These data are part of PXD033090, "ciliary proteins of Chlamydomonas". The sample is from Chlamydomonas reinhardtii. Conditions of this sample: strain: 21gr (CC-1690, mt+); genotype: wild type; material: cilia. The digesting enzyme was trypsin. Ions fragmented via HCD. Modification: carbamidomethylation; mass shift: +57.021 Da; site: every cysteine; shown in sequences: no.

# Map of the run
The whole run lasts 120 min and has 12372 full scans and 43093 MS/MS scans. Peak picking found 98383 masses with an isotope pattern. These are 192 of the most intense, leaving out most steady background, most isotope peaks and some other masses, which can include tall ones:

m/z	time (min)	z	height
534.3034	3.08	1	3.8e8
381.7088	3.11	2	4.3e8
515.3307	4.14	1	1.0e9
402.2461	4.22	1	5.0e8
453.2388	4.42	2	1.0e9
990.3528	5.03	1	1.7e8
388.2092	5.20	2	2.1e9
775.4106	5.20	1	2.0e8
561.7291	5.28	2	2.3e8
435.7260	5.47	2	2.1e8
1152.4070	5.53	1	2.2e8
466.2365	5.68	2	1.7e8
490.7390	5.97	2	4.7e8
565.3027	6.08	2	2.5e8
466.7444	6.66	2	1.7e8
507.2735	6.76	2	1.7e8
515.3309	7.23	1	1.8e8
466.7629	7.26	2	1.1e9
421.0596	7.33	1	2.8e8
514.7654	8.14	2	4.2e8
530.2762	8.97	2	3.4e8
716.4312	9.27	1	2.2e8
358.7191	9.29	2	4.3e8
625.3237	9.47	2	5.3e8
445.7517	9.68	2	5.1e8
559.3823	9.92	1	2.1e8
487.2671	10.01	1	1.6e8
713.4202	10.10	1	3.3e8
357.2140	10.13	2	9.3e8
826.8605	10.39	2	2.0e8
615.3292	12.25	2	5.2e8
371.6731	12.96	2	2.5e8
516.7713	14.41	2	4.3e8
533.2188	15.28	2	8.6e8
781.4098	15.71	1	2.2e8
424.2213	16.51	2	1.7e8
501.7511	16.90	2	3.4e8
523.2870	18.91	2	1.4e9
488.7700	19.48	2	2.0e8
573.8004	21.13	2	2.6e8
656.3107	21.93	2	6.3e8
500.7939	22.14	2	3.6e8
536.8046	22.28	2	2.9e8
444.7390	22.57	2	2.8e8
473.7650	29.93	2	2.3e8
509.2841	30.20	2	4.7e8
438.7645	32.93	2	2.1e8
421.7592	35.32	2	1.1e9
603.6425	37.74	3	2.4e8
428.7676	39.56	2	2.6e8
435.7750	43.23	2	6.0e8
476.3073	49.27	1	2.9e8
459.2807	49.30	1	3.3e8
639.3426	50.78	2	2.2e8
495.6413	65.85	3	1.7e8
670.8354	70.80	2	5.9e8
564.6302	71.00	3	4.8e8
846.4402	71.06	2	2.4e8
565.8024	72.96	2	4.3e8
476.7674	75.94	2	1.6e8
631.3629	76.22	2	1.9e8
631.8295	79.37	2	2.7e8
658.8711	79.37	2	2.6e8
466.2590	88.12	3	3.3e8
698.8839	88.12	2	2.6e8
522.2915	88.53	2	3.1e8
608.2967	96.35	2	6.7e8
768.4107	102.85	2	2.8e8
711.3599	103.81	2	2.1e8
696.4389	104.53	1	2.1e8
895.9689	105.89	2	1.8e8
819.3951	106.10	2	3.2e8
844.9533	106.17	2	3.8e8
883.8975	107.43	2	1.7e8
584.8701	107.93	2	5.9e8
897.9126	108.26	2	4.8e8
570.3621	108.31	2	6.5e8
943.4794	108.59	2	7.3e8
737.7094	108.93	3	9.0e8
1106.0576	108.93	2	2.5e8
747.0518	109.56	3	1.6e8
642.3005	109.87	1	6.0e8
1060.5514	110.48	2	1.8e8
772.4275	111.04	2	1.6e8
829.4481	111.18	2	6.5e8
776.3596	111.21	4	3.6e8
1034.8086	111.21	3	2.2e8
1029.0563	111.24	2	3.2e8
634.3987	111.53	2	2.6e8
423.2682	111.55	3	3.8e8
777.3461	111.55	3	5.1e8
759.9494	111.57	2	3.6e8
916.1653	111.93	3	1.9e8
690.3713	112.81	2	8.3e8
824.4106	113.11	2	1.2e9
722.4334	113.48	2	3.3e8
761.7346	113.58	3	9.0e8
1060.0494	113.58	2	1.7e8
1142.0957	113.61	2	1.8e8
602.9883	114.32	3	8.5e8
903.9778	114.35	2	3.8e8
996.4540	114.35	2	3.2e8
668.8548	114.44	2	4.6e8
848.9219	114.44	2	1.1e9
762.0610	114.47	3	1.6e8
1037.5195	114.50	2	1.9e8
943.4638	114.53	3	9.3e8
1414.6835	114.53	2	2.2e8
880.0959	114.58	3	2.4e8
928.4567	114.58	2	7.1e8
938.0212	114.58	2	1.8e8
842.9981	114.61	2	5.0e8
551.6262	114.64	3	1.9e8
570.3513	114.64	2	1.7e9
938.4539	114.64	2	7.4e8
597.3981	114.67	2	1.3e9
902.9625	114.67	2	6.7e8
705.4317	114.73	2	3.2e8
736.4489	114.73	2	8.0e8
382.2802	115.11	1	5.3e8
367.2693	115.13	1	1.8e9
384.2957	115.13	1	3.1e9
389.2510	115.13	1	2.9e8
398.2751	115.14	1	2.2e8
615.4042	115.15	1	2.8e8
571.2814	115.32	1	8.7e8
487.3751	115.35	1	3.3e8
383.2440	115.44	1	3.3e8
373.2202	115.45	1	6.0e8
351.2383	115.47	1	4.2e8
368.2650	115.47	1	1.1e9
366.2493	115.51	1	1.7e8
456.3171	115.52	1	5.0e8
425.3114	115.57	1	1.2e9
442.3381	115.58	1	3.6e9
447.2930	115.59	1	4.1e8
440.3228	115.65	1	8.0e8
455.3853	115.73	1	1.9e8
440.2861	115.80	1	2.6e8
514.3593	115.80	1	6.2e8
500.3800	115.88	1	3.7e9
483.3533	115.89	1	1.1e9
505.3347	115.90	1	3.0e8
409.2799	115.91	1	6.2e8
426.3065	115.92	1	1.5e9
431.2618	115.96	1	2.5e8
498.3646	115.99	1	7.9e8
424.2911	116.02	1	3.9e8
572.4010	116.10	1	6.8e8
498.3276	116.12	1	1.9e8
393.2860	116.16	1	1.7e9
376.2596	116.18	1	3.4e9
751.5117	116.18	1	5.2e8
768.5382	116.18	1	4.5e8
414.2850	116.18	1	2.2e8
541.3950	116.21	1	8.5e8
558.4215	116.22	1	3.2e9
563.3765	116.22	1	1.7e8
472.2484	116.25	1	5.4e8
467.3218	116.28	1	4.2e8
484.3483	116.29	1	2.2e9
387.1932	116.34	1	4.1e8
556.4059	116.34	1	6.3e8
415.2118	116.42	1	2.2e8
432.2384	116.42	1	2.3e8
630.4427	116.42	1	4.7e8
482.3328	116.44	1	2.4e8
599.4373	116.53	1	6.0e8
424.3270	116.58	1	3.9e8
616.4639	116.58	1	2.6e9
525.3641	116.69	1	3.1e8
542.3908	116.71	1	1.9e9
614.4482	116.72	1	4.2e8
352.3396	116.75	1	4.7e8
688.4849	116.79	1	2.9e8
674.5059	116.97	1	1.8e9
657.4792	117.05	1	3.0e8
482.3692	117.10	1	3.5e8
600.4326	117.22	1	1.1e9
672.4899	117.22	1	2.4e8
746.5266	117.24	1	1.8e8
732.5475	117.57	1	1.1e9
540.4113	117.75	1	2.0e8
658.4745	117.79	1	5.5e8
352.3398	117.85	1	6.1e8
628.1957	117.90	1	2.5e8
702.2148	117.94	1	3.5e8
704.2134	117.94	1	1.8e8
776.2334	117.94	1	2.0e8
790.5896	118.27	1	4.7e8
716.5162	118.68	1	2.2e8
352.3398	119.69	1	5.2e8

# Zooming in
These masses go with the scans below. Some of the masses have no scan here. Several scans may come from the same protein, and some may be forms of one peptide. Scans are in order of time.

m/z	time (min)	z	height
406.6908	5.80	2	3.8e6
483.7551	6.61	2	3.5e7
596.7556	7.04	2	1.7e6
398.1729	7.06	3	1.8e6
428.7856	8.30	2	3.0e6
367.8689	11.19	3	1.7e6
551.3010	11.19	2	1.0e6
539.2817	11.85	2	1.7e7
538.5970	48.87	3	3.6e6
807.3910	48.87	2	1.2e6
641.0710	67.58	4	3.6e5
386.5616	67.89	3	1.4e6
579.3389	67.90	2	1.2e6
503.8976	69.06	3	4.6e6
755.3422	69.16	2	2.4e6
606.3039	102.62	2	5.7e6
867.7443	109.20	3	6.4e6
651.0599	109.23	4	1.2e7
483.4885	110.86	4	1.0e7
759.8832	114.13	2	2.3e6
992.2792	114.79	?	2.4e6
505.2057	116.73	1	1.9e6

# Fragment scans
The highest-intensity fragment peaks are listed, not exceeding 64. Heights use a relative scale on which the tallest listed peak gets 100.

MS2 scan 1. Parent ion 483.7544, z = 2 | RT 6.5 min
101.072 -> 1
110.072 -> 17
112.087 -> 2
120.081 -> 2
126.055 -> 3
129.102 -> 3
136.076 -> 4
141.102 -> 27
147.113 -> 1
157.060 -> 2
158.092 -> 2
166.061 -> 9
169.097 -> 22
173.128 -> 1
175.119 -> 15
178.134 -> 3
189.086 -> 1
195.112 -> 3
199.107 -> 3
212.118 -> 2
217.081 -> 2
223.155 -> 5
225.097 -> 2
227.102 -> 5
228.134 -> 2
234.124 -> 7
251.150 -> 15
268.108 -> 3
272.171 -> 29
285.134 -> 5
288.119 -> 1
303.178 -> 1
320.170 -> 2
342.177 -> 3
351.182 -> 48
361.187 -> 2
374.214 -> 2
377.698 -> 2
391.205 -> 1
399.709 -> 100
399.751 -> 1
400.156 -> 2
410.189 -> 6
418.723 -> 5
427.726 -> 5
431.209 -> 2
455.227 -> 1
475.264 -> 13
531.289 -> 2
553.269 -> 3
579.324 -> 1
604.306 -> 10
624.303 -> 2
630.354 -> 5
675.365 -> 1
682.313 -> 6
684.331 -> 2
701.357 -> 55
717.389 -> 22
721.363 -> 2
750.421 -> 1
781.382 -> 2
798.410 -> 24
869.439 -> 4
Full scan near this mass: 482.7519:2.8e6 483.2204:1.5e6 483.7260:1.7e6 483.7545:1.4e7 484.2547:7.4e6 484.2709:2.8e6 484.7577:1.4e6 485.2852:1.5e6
Sequence: PAPPETAQR
Probability: 99%
From: Uncharacterized protein (CHLRE_06g283100v5, A8J250)
Labelled peaks: imm Q = 101.072, imm R-NH3 = 112.087, a2 = 141.102, y1-NH3 = 158.092, b2 = 169.097, y1 = 175.119, PP internal = 195.112, PE-CO internal = 199.107, PE internal = 227.102, y2 = 303.178, y6-H2O 2+ = 342.177, y6 2+ = 351.182, y3 = 374.214, y7 2+ = 399.709, y4 = 475.264, y5 = 604.306, y6-NH3 = 684.331, y6 = 701.357, y7-NH3 = 781.382, y7 = 798.410, y8 = 869.439

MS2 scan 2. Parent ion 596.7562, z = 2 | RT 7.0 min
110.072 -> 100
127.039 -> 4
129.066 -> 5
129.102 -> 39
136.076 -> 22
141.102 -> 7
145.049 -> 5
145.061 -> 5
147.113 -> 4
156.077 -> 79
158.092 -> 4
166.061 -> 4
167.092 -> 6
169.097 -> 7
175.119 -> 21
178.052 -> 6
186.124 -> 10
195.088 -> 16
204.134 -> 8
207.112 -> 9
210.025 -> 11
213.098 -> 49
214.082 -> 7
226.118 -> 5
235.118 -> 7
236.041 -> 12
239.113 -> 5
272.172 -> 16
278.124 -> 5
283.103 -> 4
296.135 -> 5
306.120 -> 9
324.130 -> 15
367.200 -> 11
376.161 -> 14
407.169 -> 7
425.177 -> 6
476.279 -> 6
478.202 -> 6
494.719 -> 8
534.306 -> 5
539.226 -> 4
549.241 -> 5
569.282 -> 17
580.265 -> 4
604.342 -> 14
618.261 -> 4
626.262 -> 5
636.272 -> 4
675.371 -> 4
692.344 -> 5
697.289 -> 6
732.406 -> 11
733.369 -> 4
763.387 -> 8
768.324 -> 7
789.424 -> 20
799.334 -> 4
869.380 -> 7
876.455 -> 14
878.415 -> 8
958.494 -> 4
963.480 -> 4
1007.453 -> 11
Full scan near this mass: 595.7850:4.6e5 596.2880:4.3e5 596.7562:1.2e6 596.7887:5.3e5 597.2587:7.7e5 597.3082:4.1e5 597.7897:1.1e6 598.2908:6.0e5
Sequence: EGHTAASYYGH
Probability: 99%
From: Uncharacterized protein (CHLRE_06g283100v5, A8J250)
Labelled peaks: imm H = 110.072, imm Y = 136.076, y1 = 156.077, y2-H2O = 195.088, y2 = 213.098, HT internal = 239.113, a3 = 296.135, b3-H2O = 306.120, b3 = 324.130, y3 = 376.161, b4-H2O = 407.169, b4 = 425.177, b5-H2O = 478.202, y9-H2O 2+ = 494.719, y4 = 539.226, b6-H2O = 549.241, y5 = 626.262, b7-H2O = 636.272, y6 = 697.289, y7 = 768.324, b8-H2O = 799.334, y8 = 869.380

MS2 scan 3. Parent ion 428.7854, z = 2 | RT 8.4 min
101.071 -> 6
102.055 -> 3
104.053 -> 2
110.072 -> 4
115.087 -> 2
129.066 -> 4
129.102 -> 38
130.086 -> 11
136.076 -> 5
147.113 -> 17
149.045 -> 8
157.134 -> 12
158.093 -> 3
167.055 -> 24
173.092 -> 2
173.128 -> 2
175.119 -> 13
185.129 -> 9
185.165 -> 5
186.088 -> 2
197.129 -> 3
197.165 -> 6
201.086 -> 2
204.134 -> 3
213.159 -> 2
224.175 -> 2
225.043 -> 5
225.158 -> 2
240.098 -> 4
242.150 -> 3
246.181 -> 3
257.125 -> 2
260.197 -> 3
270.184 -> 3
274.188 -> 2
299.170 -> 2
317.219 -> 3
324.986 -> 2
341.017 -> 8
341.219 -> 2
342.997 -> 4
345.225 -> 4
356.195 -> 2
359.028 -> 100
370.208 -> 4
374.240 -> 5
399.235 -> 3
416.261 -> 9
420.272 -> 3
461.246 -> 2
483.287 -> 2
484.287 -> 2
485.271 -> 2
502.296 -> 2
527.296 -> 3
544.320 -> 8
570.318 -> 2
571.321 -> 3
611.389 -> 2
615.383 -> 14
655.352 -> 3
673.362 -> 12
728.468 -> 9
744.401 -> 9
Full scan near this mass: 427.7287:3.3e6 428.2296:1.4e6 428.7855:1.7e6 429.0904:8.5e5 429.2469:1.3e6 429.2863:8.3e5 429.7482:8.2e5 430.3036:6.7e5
Sequence: KLLQGAVK
Probability: 99%
From: Flagellar associated protein (CHLRE_12g536600v5, A0A2K3D574)
Labelled peaks: imm Q = 101.071, y1-H2O = 129.102, y1-NH3 = 130.086, y1 = 147.113, b2-H2O = 224.175, b2-NH3 = 225.158, y2 = 246.181, y3 = 317.219, y4 = 374.240, parent-NH3 2+ = 420.272, y5-NH3 = 485.271, y5 = 502.296, b6 = 611.389, y6 = 615.383, y7 = 728.468

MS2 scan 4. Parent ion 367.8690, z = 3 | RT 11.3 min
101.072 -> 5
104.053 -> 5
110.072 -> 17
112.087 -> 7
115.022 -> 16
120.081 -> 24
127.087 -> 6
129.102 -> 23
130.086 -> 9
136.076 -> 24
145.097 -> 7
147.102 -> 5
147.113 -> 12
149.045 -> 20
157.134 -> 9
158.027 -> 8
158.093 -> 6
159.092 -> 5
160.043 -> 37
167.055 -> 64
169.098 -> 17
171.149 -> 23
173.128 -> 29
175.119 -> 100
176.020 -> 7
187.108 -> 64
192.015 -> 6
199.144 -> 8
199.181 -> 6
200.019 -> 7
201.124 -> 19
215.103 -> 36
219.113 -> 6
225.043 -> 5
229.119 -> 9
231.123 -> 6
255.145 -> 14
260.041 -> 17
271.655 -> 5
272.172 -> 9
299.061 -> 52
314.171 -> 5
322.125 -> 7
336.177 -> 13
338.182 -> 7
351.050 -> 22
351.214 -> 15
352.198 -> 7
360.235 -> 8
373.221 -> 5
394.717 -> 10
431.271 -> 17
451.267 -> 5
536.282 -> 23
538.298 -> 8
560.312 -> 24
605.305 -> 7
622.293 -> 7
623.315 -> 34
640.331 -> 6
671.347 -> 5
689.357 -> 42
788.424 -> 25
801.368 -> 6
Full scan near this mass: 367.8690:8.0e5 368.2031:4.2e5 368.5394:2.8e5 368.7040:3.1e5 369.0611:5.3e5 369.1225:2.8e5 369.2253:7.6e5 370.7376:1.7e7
Sequence: VDVVEEAGKR
Probability: 99%
From: Flagellar associated protein (CHLRE_12g536600v5, A0A2K3D574)
Labelled peaks: imm R-NH3 = 112.087, y1-NH3 = 158.093, y1 = 175.119, a2 = 187.108, b2 = 215.103, y5-H2O 2+ = 271.655, b3 = 314.171, y6-H2O 2+ = 336.177, y3 = 360.235, y7 2+ = 394.717, y4 = 431.271, y5 = 560.312, y6-H2O = 671.347, y6 = 689.357, y7 = 788.424

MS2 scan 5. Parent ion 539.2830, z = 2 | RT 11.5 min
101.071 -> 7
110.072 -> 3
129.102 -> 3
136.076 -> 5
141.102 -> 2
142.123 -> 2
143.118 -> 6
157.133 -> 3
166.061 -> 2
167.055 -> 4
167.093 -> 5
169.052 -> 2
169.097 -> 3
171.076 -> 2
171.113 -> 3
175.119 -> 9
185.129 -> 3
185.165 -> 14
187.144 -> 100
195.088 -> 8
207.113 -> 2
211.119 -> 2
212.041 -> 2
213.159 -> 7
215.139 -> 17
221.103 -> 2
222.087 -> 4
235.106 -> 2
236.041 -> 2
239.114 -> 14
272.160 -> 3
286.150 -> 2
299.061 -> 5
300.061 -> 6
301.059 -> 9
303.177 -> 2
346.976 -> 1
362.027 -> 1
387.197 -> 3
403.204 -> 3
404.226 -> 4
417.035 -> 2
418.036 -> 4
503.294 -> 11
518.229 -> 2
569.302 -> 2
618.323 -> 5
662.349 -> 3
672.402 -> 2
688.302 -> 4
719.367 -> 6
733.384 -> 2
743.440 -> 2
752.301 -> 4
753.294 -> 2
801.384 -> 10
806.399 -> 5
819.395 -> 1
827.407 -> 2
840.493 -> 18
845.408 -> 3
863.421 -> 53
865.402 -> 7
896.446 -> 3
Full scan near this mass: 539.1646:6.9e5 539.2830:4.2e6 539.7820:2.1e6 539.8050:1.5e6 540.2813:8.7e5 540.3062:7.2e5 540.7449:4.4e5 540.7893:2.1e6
Sequence: TLGSTDVTQR
Probability: 99%
From: Uncharacterized protein (CHLRE_06g283100v5, A8J250)
Labelled peaks: imm Q = 101.071, LG-CO internal = 143.118, LG internal = 171.113, y1 = 175.119, a2 = 187.144, b2 = 215.139, b3 = 272.160, y2-NH3 = 286.150, y2 = 303.177, y3-NH3 = 387.197, y3 = 404.226, y4 = 503.294, y5 = 618.323, y6 = 719.367, y7 = 806.399, y8-H2O = 845.408, y8 = 863.421

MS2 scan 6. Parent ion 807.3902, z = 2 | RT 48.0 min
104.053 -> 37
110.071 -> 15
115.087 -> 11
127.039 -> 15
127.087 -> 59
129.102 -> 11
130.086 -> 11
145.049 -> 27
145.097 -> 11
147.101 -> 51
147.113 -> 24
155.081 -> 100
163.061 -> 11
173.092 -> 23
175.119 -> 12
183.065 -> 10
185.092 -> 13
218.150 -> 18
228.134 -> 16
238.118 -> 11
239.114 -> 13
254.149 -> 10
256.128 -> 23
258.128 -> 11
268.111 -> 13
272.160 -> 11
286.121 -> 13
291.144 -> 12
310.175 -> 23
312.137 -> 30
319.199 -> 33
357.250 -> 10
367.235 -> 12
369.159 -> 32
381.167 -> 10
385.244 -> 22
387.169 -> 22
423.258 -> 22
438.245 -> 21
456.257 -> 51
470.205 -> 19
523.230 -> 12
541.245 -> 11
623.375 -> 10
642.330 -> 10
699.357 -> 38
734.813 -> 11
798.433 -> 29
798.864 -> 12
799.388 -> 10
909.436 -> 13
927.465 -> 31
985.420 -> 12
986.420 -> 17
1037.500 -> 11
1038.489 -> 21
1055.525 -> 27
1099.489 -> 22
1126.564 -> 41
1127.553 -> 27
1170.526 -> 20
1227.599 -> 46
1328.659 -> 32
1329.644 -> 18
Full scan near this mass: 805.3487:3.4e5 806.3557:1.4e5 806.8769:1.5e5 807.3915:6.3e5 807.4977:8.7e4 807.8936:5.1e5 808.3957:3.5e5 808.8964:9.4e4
Sequence: GPMTTAQEVGWHTAK
Probability: 99%
From: Uncharacterized protein (CHLRE_06g283100v5, A8J250)
Labelled peaks: imm M = 104.053, imm H = 110.071, a2 = 127.087, y1-H2O = 129.102, y1-NH3 = 130.086, TA-CO internal = 145.097, y1 = 147.113, b2 = 155.081, TA internal = 173.092, y2 = 218.150, HT internal = 239.114, a3 = 258.128, b3-H2O = 268.111, b3 = 286.121, y3 = 319.199, b4-H2O = 369.159, GWH internal = 381.167, b4 = 387.169, y4-H2O = 438.245, y4 = 456.257, b5-H2O = 470.205, b6-H2O = 541.245, y5 = 642.330, y6 = 699.357, y7 = 798.433, y8 = 927.465, y9 = 1055.525, y10 = 1126.564, y11 = 1227.599, y12 = 1328.659

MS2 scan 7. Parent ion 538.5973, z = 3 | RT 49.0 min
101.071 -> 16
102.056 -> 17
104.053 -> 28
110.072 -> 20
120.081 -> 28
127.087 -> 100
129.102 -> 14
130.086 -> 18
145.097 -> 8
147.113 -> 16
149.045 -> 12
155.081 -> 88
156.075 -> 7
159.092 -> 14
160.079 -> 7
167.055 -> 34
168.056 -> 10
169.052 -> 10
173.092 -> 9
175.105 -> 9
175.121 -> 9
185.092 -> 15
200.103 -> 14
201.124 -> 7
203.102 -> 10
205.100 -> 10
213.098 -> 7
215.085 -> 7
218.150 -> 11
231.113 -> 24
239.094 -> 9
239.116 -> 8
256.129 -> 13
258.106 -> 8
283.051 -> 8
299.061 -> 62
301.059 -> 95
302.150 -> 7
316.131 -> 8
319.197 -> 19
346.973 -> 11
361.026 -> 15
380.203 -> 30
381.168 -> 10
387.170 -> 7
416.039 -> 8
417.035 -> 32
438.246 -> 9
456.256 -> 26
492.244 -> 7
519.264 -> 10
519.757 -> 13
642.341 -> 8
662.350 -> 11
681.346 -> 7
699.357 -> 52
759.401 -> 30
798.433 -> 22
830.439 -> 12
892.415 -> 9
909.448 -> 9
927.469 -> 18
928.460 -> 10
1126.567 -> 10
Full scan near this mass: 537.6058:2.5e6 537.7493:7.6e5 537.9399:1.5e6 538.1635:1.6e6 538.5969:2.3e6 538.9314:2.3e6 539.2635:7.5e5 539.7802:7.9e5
Same neutral mass as scan 6, in a different charge state. Shared peaks include that scan's y2, y3, y4, y5, y6, y7, y8 and y10.
Sequence: GPMTTAQEVGWHTAK
Probability: 99%
From: Uncharacterized protein (CHLRE_06g283100v5, A8J250)
Labelled peaks: imm Q = 101.071, imm E = 102.056, imm M = 104.053, imm H = 110.072, a2 = 127.087, y1-H2O = 129.102, y1-NH3 = 130.086, TA-CO internal = 145.097, y1 = 147.113, b2 = 155.081, imm W = 159.092, TA internal = 173.092, TT-H2O internal = 185.092, AQ internal = 200.103, y2-NH3 = 201.124, TT internal = 203.102, y2 = 218.150, y3 = 319.197, GWH internal = 381.168, b4 = 387.170, y4-H2O = 438.246, y4 = 456.256, y9-H2O 2+ = 519.264, y9-NH3 2+ = 519.757, y5 = 642.341, y6-H2O = 681.346, y6 = 699.357, y7 = 798.433, y8 = 927.469, y10 = 1126.567

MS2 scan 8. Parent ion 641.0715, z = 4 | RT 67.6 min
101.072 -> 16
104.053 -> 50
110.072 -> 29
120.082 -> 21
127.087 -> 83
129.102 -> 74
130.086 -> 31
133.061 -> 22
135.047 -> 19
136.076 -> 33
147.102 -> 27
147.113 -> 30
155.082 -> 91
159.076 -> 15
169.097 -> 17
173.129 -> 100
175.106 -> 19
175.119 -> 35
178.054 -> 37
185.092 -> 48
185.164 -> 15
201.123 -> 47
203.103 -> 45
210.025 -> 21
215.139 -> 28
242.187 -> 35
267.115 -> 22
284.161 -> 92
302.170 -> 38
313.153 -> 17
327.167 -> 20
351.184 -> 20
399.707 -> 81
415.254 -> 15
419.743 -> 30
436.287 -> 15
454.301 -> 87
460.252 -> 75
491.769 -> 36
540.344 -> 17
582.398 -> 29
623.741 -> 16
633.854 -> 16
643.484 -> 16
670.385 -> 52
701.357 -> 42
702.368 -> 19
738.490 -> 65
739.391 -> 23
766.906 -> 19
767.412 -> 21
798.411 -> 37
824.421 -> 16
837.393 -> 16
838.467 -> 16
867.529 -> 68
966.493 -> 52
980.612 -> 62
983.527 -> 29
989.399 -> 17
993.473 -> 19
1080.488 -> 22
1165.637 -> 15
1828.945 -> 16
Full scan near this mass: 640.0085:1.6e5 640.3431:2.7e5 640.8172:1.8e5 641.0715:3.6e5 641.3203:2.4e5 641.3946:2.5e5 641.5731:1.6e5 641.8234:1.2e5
Compared with scan 1, this peptide measures about 1594.76 Da heavier. Recurring here: scan 1's y1, y6, y6 2+, y7 and y7 2+.
Sequence: GPMTTAQEVGWHTAKPAPPETAQR
Probability: 90%
From: Uncharacterized protein (CHLRE_06g283100v5, A8J250)
Labelled peaks: imm Q = 101.072, imm M = 104.053, imm H = 110.072, a2 = 127.087, b2 = 155.082, y1 = 175.119, y6 2+ = 351.184, y7 2+ = 399.707, y12 2+ = 633.854, y6 = 701.357, y13 2+ = 702.368, y7 = 798.411, y9 = 966.493, y11 = 1165.637

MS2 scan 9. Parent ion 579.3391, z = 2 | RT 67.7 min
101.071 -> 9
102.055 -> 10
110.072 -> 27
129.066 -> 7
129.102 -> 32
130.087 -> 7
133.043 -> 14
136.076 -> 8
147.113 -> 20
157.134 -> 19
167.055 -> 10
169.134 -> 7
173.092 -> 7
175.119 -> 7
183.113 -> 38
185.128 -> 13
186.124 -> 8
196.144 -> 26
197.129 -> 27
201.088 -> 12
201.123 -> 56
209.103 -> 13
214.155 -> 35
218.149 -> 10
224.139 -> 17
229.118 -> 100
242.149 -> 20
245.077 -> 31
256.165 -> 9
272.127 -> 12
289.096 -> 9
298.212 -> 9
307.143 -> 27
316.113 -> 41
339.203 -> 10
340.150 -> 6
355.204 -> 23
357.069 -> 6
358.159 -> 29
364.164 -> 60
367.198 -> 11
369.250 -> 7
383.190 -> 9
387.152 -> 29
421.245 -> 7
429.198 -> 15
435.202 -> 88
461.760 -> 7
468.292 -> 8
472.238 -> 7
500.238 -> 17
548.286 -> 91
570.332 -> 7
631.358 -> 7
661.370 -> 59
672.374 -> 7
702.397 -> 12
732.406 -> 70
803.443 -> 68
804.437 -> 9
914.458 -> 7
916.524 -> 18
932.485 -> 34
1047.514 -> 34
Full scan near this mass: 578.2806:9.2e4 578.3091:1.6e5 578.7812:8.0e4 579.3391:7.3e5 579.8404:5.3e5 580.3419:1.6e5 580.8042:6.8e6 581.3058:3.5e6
Sequence: QLLTAYLHAK
Probability: 99%
From: Flagellar associated protein (CHLRE_12g536600v5, A0A2K3D574)
Labelled peaks: a1 = 101.071, imm H = 110.072, y1-H2O = 129.102, y1-NH3 = 130.087, imm Y = 136.076, y1 = 147.113, y2-NH3 = 201.123, a2 = 214.155, y2 = 218.149, b2-H2O = 224.139, b2 = 242.149, y3 = 355.204, b8-H2O 2+ = 461.760, y4 = 468.292, parent-H2O 2+ = 570.332, y5 = 631.358, b6-H2O = 672.374, y6 = 702.397, y7 = 803.443, y8 = 916.524

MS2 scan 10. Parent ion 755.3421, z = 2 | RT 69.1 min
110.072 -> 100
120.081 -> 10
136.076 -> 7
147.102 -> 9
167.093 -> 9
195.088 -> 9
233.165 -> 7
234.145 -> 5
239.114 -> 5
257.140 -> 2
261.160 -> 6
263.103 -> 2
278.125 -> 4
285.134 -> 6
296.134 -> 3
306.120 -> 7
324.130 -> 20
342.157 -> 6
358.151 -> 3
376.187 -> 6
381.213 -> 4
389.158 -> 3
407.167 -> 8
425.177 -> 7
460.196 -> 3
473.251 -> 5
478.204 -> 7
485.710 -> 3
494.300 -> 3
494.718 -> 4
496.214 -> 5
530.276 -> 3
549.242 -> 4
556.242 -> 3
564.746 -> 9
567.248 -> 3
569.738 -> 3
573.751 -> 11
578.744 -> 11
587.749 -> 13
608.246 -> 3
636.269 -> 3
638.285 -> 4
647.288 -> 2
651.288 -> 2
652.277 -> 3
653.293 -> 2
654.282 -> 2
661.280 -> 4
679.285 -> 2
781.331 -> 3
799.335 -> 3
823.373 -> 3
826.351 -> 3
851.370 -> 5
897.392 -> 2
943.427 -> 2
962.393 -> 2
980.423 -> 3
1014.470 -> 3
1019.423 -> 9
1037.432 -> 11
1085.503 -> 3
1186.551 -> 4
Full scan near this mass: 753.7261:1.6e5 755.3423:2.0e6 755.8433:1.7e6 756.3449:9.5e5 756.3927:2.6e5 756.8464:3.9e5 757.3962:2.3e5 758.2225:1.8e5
Relative to scan 2, the neutral mass is about 317.17 Da heavier. The peaks in common include scan 2's b3 and b4. Moved by the same mass: scan 2's y1 to 473.251 (y4 here), y2 to 530.276 (y5 here), y5 to 943.427 (y8 here), y6 to 1014.470 (y9 here), y7 to 1085.503 (y10 here).
Sequence: EGHTAASYYGHFLG
Probability: 99%
From: Uncharacterized protein (CHLRE_06g283100v5, A8J250)
Labelled peaks: imm H = 110.072, imm F = 120.081, imm Y = 136.076, GH-CO internal = 167.093, GH internal = 195.088, FL-CO internal = 233.165, HT internal = 239.114, HF-CO internal = 257.140, FL internal = 261.160, HF internal = 285.134, a3 = 296.134, b3-H2O = 306.120, b3 = 324.130, GHF internal = 342.157, YGH internal = 358.151, b4-H2O = 407.167, b4 = 425.177, y4 = 473.251, b5-H2O = 478.204, b5 = 496.214, y5 = 530.276, b6-H2O = 549.242, b6 = 567.248, b11-H2O 2+ = 578.744, b11 2+ = 587.749, b7-H2O = 636.269, b12-H2O 2+ = 652.277, y12-H2O 2+ = 653.293, b7 = 654.282, b12 2+ = 661.280, b8-H2O = 799.335, y8 = 943.427, b9-H2O = 962.393, b9 = 980.423, y9 = 1014.470, b10-H2O = 1019.423, b10 = 1037.432, y10 = 1085.503, y11 = 1186.551

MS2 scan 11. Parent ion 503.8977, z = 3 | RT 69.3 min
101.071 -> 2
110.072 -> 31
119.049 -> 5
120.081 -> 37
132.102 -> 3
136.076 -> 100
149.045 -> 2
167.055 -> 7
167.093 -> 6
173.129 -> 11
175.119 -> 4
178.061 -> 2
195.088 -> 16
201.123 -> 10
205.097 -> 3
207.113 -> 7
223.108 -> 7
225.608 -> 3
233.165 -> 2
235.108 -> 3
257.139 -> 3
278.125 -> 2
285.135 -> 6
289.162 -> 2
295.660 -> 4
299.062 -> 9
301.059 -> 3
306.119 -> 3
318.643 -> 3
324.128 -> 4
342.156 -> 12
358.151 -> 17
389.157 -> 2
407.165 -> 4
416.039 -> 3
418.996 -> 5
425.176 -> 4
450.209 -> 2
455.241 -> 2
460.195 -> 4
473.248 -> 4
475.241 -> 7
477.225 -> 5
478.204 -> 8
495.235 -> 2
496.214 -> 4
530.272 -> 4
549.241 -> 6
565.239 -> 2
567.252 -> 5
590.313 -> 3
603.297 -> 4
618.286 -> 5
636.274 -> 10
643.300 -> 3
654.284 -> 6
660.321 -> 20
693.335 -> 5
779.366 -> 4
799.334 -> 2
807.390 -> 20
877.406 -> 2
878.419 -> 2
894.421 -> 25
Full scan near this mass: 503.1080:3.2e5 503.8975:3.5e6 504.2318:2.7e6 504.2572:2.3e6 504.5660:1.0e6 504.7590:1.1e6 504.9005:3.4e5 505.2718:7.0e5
Same neutral mass as scan 10, at another charge and at about the same time. The peaks in common include that scan's b3, b4, b5, b6, b7, y4 and y5.
Sequence: EGHTAASYYGHFLG
Probability: 99%
From: Uncharacterized protein (CHLRE_06g283100v5, A8J250)
Labelled peaks: imm H = 110.072, imm F = 120.081, imm Y = 136.076, GH-CO internal = 167.093, GH internal = 195.088, HF-CO internal = 257.139, HF internal = 285.135, b3-H2O = 306.119, b7-H2O 2+ = 318.643, b3 = 324.128, GHF internal = 342.156, YGH internal = 358.151, b4-H2O = 407.165, b4 = 425.176, y4-H2O = 455.241, y4 = 473.248, b5-H2O = 478.204, b5 = 496.214, y5 = 530.272, b6-H2O = 549.241, b6 = 567.252, b7-H2O = 636.274, b7 = 654.284, y6 = 693.335, b8-H2O = 799.334
Looks chimeric with: ISFGQWNR (2+), giving y1 = 175.119, b2 = 201.123, y2 = 289.162, y3 = 475.241, y4 = 603.297, y5 = 660.321, y6 = 807.390, y7 = 894.421

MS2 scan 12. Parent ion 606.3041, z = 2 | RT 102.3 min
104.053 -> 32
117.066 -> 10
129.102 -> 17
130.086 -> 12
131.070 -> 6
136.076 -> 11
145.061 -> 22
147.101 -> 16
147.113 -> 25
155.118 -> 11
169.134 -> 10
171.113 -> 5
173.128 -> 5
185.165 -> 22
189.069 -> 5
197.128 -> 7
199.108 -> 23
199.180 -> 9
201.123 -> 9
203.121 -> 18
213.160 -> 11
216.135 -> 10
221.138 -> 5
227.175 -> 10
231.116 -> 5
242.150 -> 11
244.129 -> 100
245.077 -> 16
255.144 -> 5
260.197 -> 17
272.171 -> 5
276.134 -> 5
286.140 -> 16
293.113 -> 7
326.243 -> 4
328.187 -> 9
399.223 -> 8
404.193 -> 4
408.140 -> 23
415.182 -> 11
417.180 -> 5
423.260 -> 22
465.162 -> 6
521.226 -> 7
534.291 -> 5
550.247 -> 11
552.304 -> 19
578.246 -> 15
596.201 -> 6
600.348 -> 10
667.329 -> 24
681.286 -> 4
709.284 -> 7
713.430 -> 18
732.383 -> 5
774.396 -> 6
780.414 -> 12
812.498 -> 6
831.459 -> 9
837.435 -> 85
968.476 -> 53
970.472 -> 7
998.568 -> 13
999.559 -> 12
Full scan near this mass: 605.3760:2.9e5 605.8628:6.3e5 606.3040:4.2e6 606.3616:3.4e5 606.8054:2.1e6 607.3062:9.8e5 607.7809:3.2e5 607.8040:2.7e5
Sequence: SGVMGIDEYIK
Probability: 99%
From: Uncharacterized protein (CHLRE_06g283100v5, A8J250)
Labelled peaks: imm M = 104.053, a2 = 117.066, y1-H2O = 129.102, y1-NH3 = 130.086, imm Y = 136.076, b2 = 145.061, y1 = 147.113, GI internal = 171.113, MG internal = 189.069, VM-CO internal = 203.121, a3 = 216.135, VM internal = 231.116, b3 = 244.129, DE internal = 245.077, y2 = 260.197, GID internal = 286.140, EY internal = 293.113, DEY internal = 408.140, GIDE internal = 415.182, MGID internal = 417.180, y3 = 423.260, IDEY internal = 521.226, y4-H2O = 534.291, y4 = 552.304, y5 = 667.329, y6 = 780.414, y7 = 837.435, y8 = 968.476

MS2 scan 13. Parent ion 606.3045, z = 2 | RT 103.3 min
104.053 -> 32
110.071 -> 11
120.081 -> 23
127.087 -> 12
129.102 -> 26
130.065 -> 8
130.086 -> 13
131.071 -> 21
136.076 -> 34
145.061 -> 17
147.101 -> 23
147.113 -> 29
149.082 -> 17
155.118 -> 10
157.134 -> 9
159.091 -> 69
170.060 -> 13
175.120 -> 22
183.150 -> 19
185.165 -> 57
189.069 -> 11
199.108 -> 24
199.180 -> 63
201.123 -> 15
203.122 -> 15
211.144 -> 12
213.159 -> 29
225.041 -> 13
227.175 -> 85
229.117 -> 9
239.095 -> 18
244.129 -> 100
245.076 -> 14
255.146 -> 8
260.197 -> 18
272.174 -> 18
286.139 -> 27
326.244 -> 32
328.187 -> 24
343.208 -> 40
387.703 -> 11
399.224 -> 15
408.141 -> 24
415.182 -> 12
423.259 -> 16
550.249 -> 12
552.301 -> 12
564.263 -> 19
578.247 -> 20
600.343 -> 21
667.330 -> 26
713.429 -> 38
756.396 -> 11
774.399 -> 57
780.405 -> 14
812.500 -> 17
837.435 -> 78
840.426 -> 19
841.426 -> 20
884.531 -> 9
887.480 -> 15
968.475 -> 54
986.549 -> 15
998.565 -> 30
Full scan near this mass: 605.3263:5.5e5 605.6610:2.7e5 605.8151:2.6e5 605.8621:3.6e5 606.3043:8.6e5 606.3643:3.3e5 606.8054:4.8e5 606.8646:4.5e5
The same precursor as scan 12. Recurring here: that scan's b3, y1, y2, y3, y4, y5, y7 and y8.
Sequence: SGVMGIDEYIK
Probability: 99%
From: Uncharacterized protein (CHLRE_06g283100v5, A8J250)
Labelled peaks: imm M = 104.053, y1-H2O = 129.102, y1-NH3 = 130.086, imm Y = 136.076, b2 = 145.061, y1 = 147.113, b3 = 244.129, y2 = 260.197, GID internal = 286.139, DEY internal = 408.141, GIDE internal = 415.182, y3 = 423.259, y4 = 552.301, y5 = 667.330, y7 = 837.435, y8 = 968.475
Looks chimeric with: IIVLPISDNTK (2+), giving b2 = 227.175, b3 = 326.244, y5 = 564.263, y7 = 774.399, y8 = 887.480, y9 = 986.549

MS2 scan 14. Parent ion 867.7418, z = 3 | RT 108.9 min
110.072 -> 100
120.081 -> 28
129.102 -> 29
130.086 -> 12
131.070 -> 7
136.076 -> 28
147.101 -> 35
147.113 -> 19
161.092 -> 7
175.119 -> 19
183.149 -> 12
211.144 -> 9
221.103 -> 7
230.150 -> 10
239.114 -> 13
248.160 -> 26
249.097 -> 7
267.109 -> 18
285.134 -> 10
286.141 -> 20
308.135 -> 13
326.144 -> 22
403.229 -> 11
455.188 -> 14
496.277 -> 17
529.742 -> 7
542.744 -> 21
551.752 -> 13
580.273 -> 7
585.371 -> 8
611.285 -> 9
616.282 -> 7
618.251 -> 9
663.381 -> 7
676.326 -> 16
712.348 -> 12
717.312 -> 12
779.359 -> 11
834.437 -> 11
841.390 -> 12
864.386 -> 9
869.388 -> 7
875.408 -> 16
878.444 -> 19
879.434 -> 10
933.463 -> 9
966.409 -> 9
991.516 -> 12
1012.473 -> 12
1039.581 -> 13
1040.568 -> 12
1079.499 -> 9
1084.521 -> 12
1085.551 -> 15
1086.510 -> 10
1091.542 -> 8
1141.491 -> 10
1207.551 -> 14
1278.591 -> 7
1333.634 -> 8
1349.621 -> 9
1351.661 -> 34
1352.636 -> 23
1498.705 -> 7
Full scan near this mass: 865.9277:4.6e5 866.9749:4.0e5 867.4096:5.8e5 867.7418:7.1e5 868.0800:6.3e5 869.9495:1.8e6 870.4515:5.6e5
Sequence: TSHEYVFHTFPIEHYTDTFTK isolated at M+1
Probability: 99%
From: Uncharacterized protein (CHLRE_06g283100v5, A8J250)
Labelled peaks: imm H = 110.072, imm F = 120.081, y1-H2O = 129.102, y1-NH3 = 130.086, imm Y = 136.076, y1 = 147.113, a2 = 161.092, PI-CO internal = 183.149, PI internal = 211.144, HT-H2O internal = 221.103, y2-H2O = 230.150, HT internal = 239.114, y2 = 248.160, HE-H2O internal = 249.097, HE internal = 267.109, FH internal = 285.134, b3-H2O = 308.135, b3 = 326.144, b4 = 455.188, y4 = 496.277, b9-H2O 2+ = 542.744, b9 2+ = 551.752, b10-H2O 2+ = 616.282, b5 = 618.251, y11 2+ = 676.326, y6 = 712.348, b6 = 717.312, b7 = 864.386, y7 = 875.408, y8 = 1012.473, y11-H2O = 1333.634, y11 = 1351.661, y12 = 1498.705

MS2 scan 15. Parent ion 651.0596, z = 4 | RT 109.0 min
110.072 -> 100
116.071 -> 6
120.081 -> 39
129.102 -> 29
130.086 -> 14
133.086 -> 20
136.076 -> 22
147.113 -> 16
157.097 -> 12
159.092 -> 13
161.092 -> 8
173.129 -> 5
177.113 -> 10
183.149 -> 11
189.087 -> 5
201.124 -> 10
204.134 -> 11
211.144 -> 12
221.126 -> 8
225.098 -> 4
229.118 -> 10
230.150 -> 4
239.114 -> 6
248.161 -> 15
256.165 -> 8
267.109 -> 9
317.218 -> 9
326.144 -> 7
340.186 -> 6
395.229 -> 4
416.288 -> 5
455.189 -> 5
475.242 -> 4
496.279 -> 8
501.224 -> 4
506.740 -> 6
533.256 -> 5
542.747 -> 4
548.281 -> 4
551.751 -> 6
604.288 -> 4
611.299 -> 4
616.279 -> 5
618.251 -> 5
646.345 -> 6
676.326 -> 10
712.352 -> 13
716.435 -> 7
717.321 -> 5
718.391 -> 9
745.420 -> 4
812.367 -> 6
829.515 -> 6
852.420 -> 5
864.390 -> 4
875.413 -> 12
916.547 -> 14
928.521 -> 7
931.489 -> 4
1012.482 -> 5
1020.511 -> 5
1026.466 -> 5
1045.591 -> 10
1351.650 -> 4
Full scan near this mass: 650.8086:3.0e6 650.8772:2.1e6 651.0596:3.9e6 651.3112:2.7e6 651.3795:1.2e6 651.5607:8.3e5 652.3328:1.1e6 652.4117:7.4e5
Sequence: TSHEYVFHTFPIEHYTDTFTK isolated at M+1
Probability: 99%
From: Uncharacterized protein (CHLRE_06g283100v5, A8J250)
Labelled peaks: imm H = 110.072, y2-NH3 2+ = 116.071, imm F = 120.081, y1-H2O = 129.102, y1-NH3 = 130.086, imm Y = 136.076, y1 = 147.113, a2 = 161.092, PI-CO internal = 183.149, b2 = 189.087, PI internal = 211.144, SH internal = 225.098, y2-H2O = 230.150, HT internal = 239.114, y2 = 248.161, HE internal = 267.109, b3 = 326.144, PIE internal = 340.186, y3 = 395.229, b4 = 455.189, y4 = 496.279, b8 2+ = 501.224, y8 2+ = 506.740, b9-H2O 2+ = 542.747, b9 2+ = 551.751, y5 = 611.299, b10-H2O 2+ = 616.279, b5 = 618.251, y11 2+ = 676.326, y6 = 712.352, b6 = 717.321, b7 = 864.390, y7 = 875.413, y8 = 1012.482, y11 = 1351.650

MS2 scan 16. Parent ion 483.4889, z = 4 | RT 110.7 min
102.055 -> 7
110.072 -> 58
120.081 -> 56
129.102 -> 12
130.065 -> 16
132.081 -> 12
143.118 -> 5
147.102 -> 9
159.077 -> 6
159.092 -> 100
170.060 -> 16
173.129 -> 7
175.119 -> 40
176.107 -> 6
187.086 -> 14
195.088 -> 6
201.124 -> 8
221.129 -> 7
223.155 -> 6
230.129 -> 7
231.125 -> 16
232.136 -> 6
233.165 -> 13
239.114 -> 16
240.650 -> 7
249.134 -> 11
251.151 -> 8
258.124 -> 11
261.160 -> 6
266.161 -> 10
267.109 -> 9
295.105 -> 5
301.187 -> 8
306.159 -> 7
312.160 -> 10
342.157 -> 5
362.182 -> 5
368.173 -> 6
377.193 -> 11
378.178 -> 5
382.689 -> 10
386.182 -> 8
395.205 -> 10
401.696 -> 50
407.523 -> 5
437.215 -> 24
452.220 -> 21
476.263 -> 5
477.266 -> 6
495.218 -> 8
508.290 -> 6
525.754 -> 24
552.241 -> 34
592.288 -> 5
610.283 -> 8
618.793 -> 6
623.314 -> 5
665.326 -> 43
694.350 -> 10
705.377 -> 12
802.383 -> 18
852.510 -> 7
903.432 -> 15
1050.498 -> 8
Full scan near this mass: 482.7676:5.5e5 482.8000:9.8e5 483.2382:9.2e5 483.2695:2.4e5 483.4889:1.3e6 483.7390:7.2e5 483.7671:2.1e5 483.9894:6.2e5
Sequence: KHELDAWFTHLDFDR isolated at M+1
Probability: 99%
From: Uncharacterized protein (CHLRE_06g283100v5, A8J250)
Labelled peaks: imm E = 102.055, imm H = 110.072, imm F = 120.081, imm W = 159.092, y1 = 175.119, HL-CO internal = 223.155, AW-CO internal = 230.129, TH internal = 239.114, b2-NH3 = 249.134, HL internal = 251.151, AW internal = 258.124, b2 = 266.161, HE internal = 267.109, b5 2+ = 312.160, FTH-H2O internal = 368.173, b3-H2O = 377.193, b3-NH3 = 378.178, FTH internal = 386.182, b3 = 395.205, y6 2+ = 401.696, y3 = 437.215, y7 2+ = 452.220, HELD internal = 495.218, b4 = 508.290, y8 2+ = 525.754, y4 = 552.241, y9-NH3 2+ = 610.283, y9 2+ = 618.793, b5 = 623.314, y5 = 665.326, b6 = 694.350, y6 = 802.383, y7 = 903.432, y8 = 1050.498

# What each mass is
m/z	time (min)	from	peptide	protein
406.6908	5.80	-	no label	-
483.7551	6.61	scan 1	PAPPETAQR	Uncharacterized protein (A8J250)
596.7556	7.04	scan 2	EGHTAASYYGH	Uncharacterized protein (A8J250)
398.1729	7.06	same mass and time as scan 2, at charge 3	EGHTAASYYGH	Uncharacterized protein (A8J250)
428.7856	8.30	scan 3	KLLQGAVK	Flagellar associated protein (A0A2K3D574)
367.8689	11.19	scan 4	VDVVEEAGKR	Flagellar associated protein (A0A2K3D574)
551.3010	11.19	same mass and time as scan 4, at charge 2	VDVVEEAGKR	Flagellar associated protein (A0A2K3D574)
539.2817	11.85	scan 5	TLGSTDVTQR	Uncharacterized protein (A8J250)
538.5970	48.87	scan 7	GPMTTAQEVGWHTAK	Uncharacterized protein (A8J250)
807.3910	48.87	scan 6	GPMTTAQEVGWHTAK	Uncharacterized protein (A8J250)
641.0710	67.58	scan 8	GPMTTAQEVGWHTAKPAPPETAQR	Uncharacterized protein (A8J250)
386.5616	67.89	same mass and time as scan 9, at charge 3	QLLTAYLHAK	Flagellar associated protein (A0A2K3D574)
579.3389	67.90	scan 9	QLLTAYLHAK	Flagellar associated protein (A0A2K3D574)
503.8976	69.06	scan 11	EGHTAASYYGHFLG	Uncharacterized protein (A8J250)
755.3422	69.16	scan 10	EGHTAASYYGHFLG	Uncharacterized protein (A8J250)
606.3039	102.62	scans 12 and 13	SGVMGIDEYIK	Uncharacterized protein (A8J250)
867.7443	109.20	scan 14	TSHEYVFHTFPIEHYTDTFTK isolated at M+1	Uncharacterized protein (A8J250)
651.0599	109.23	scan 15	TSHEYVFHTFPIEHYTDTFTK isolated at M+1	Uncharacterized protein (A8J250)
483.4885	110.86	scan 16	KHELDAWFTHLDFDR isolated at M+1	Uncharacterized protein (A8J250)
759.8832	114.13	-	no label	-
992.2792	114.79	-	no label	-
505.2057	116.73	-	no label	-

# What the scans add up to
- Scans 1, 2, 5, 6, 7, 8, 10, 11, 12, 13, 14, 15 and 16: 9 peptides of Uncharacterized protein (CHLRE_06g283100v5, A8J250). These scans cover residues 21-41, 80-105, 149-172 and 174-197 of its 197 residues.
- Scans 3, 4 and 9: 3 peptides of Flagellar associated protein (CHLRE_12g536600v5, A0A2K3D574). These scans cover residues 29-36, 79-88 and 154-163 of its 2520 residues.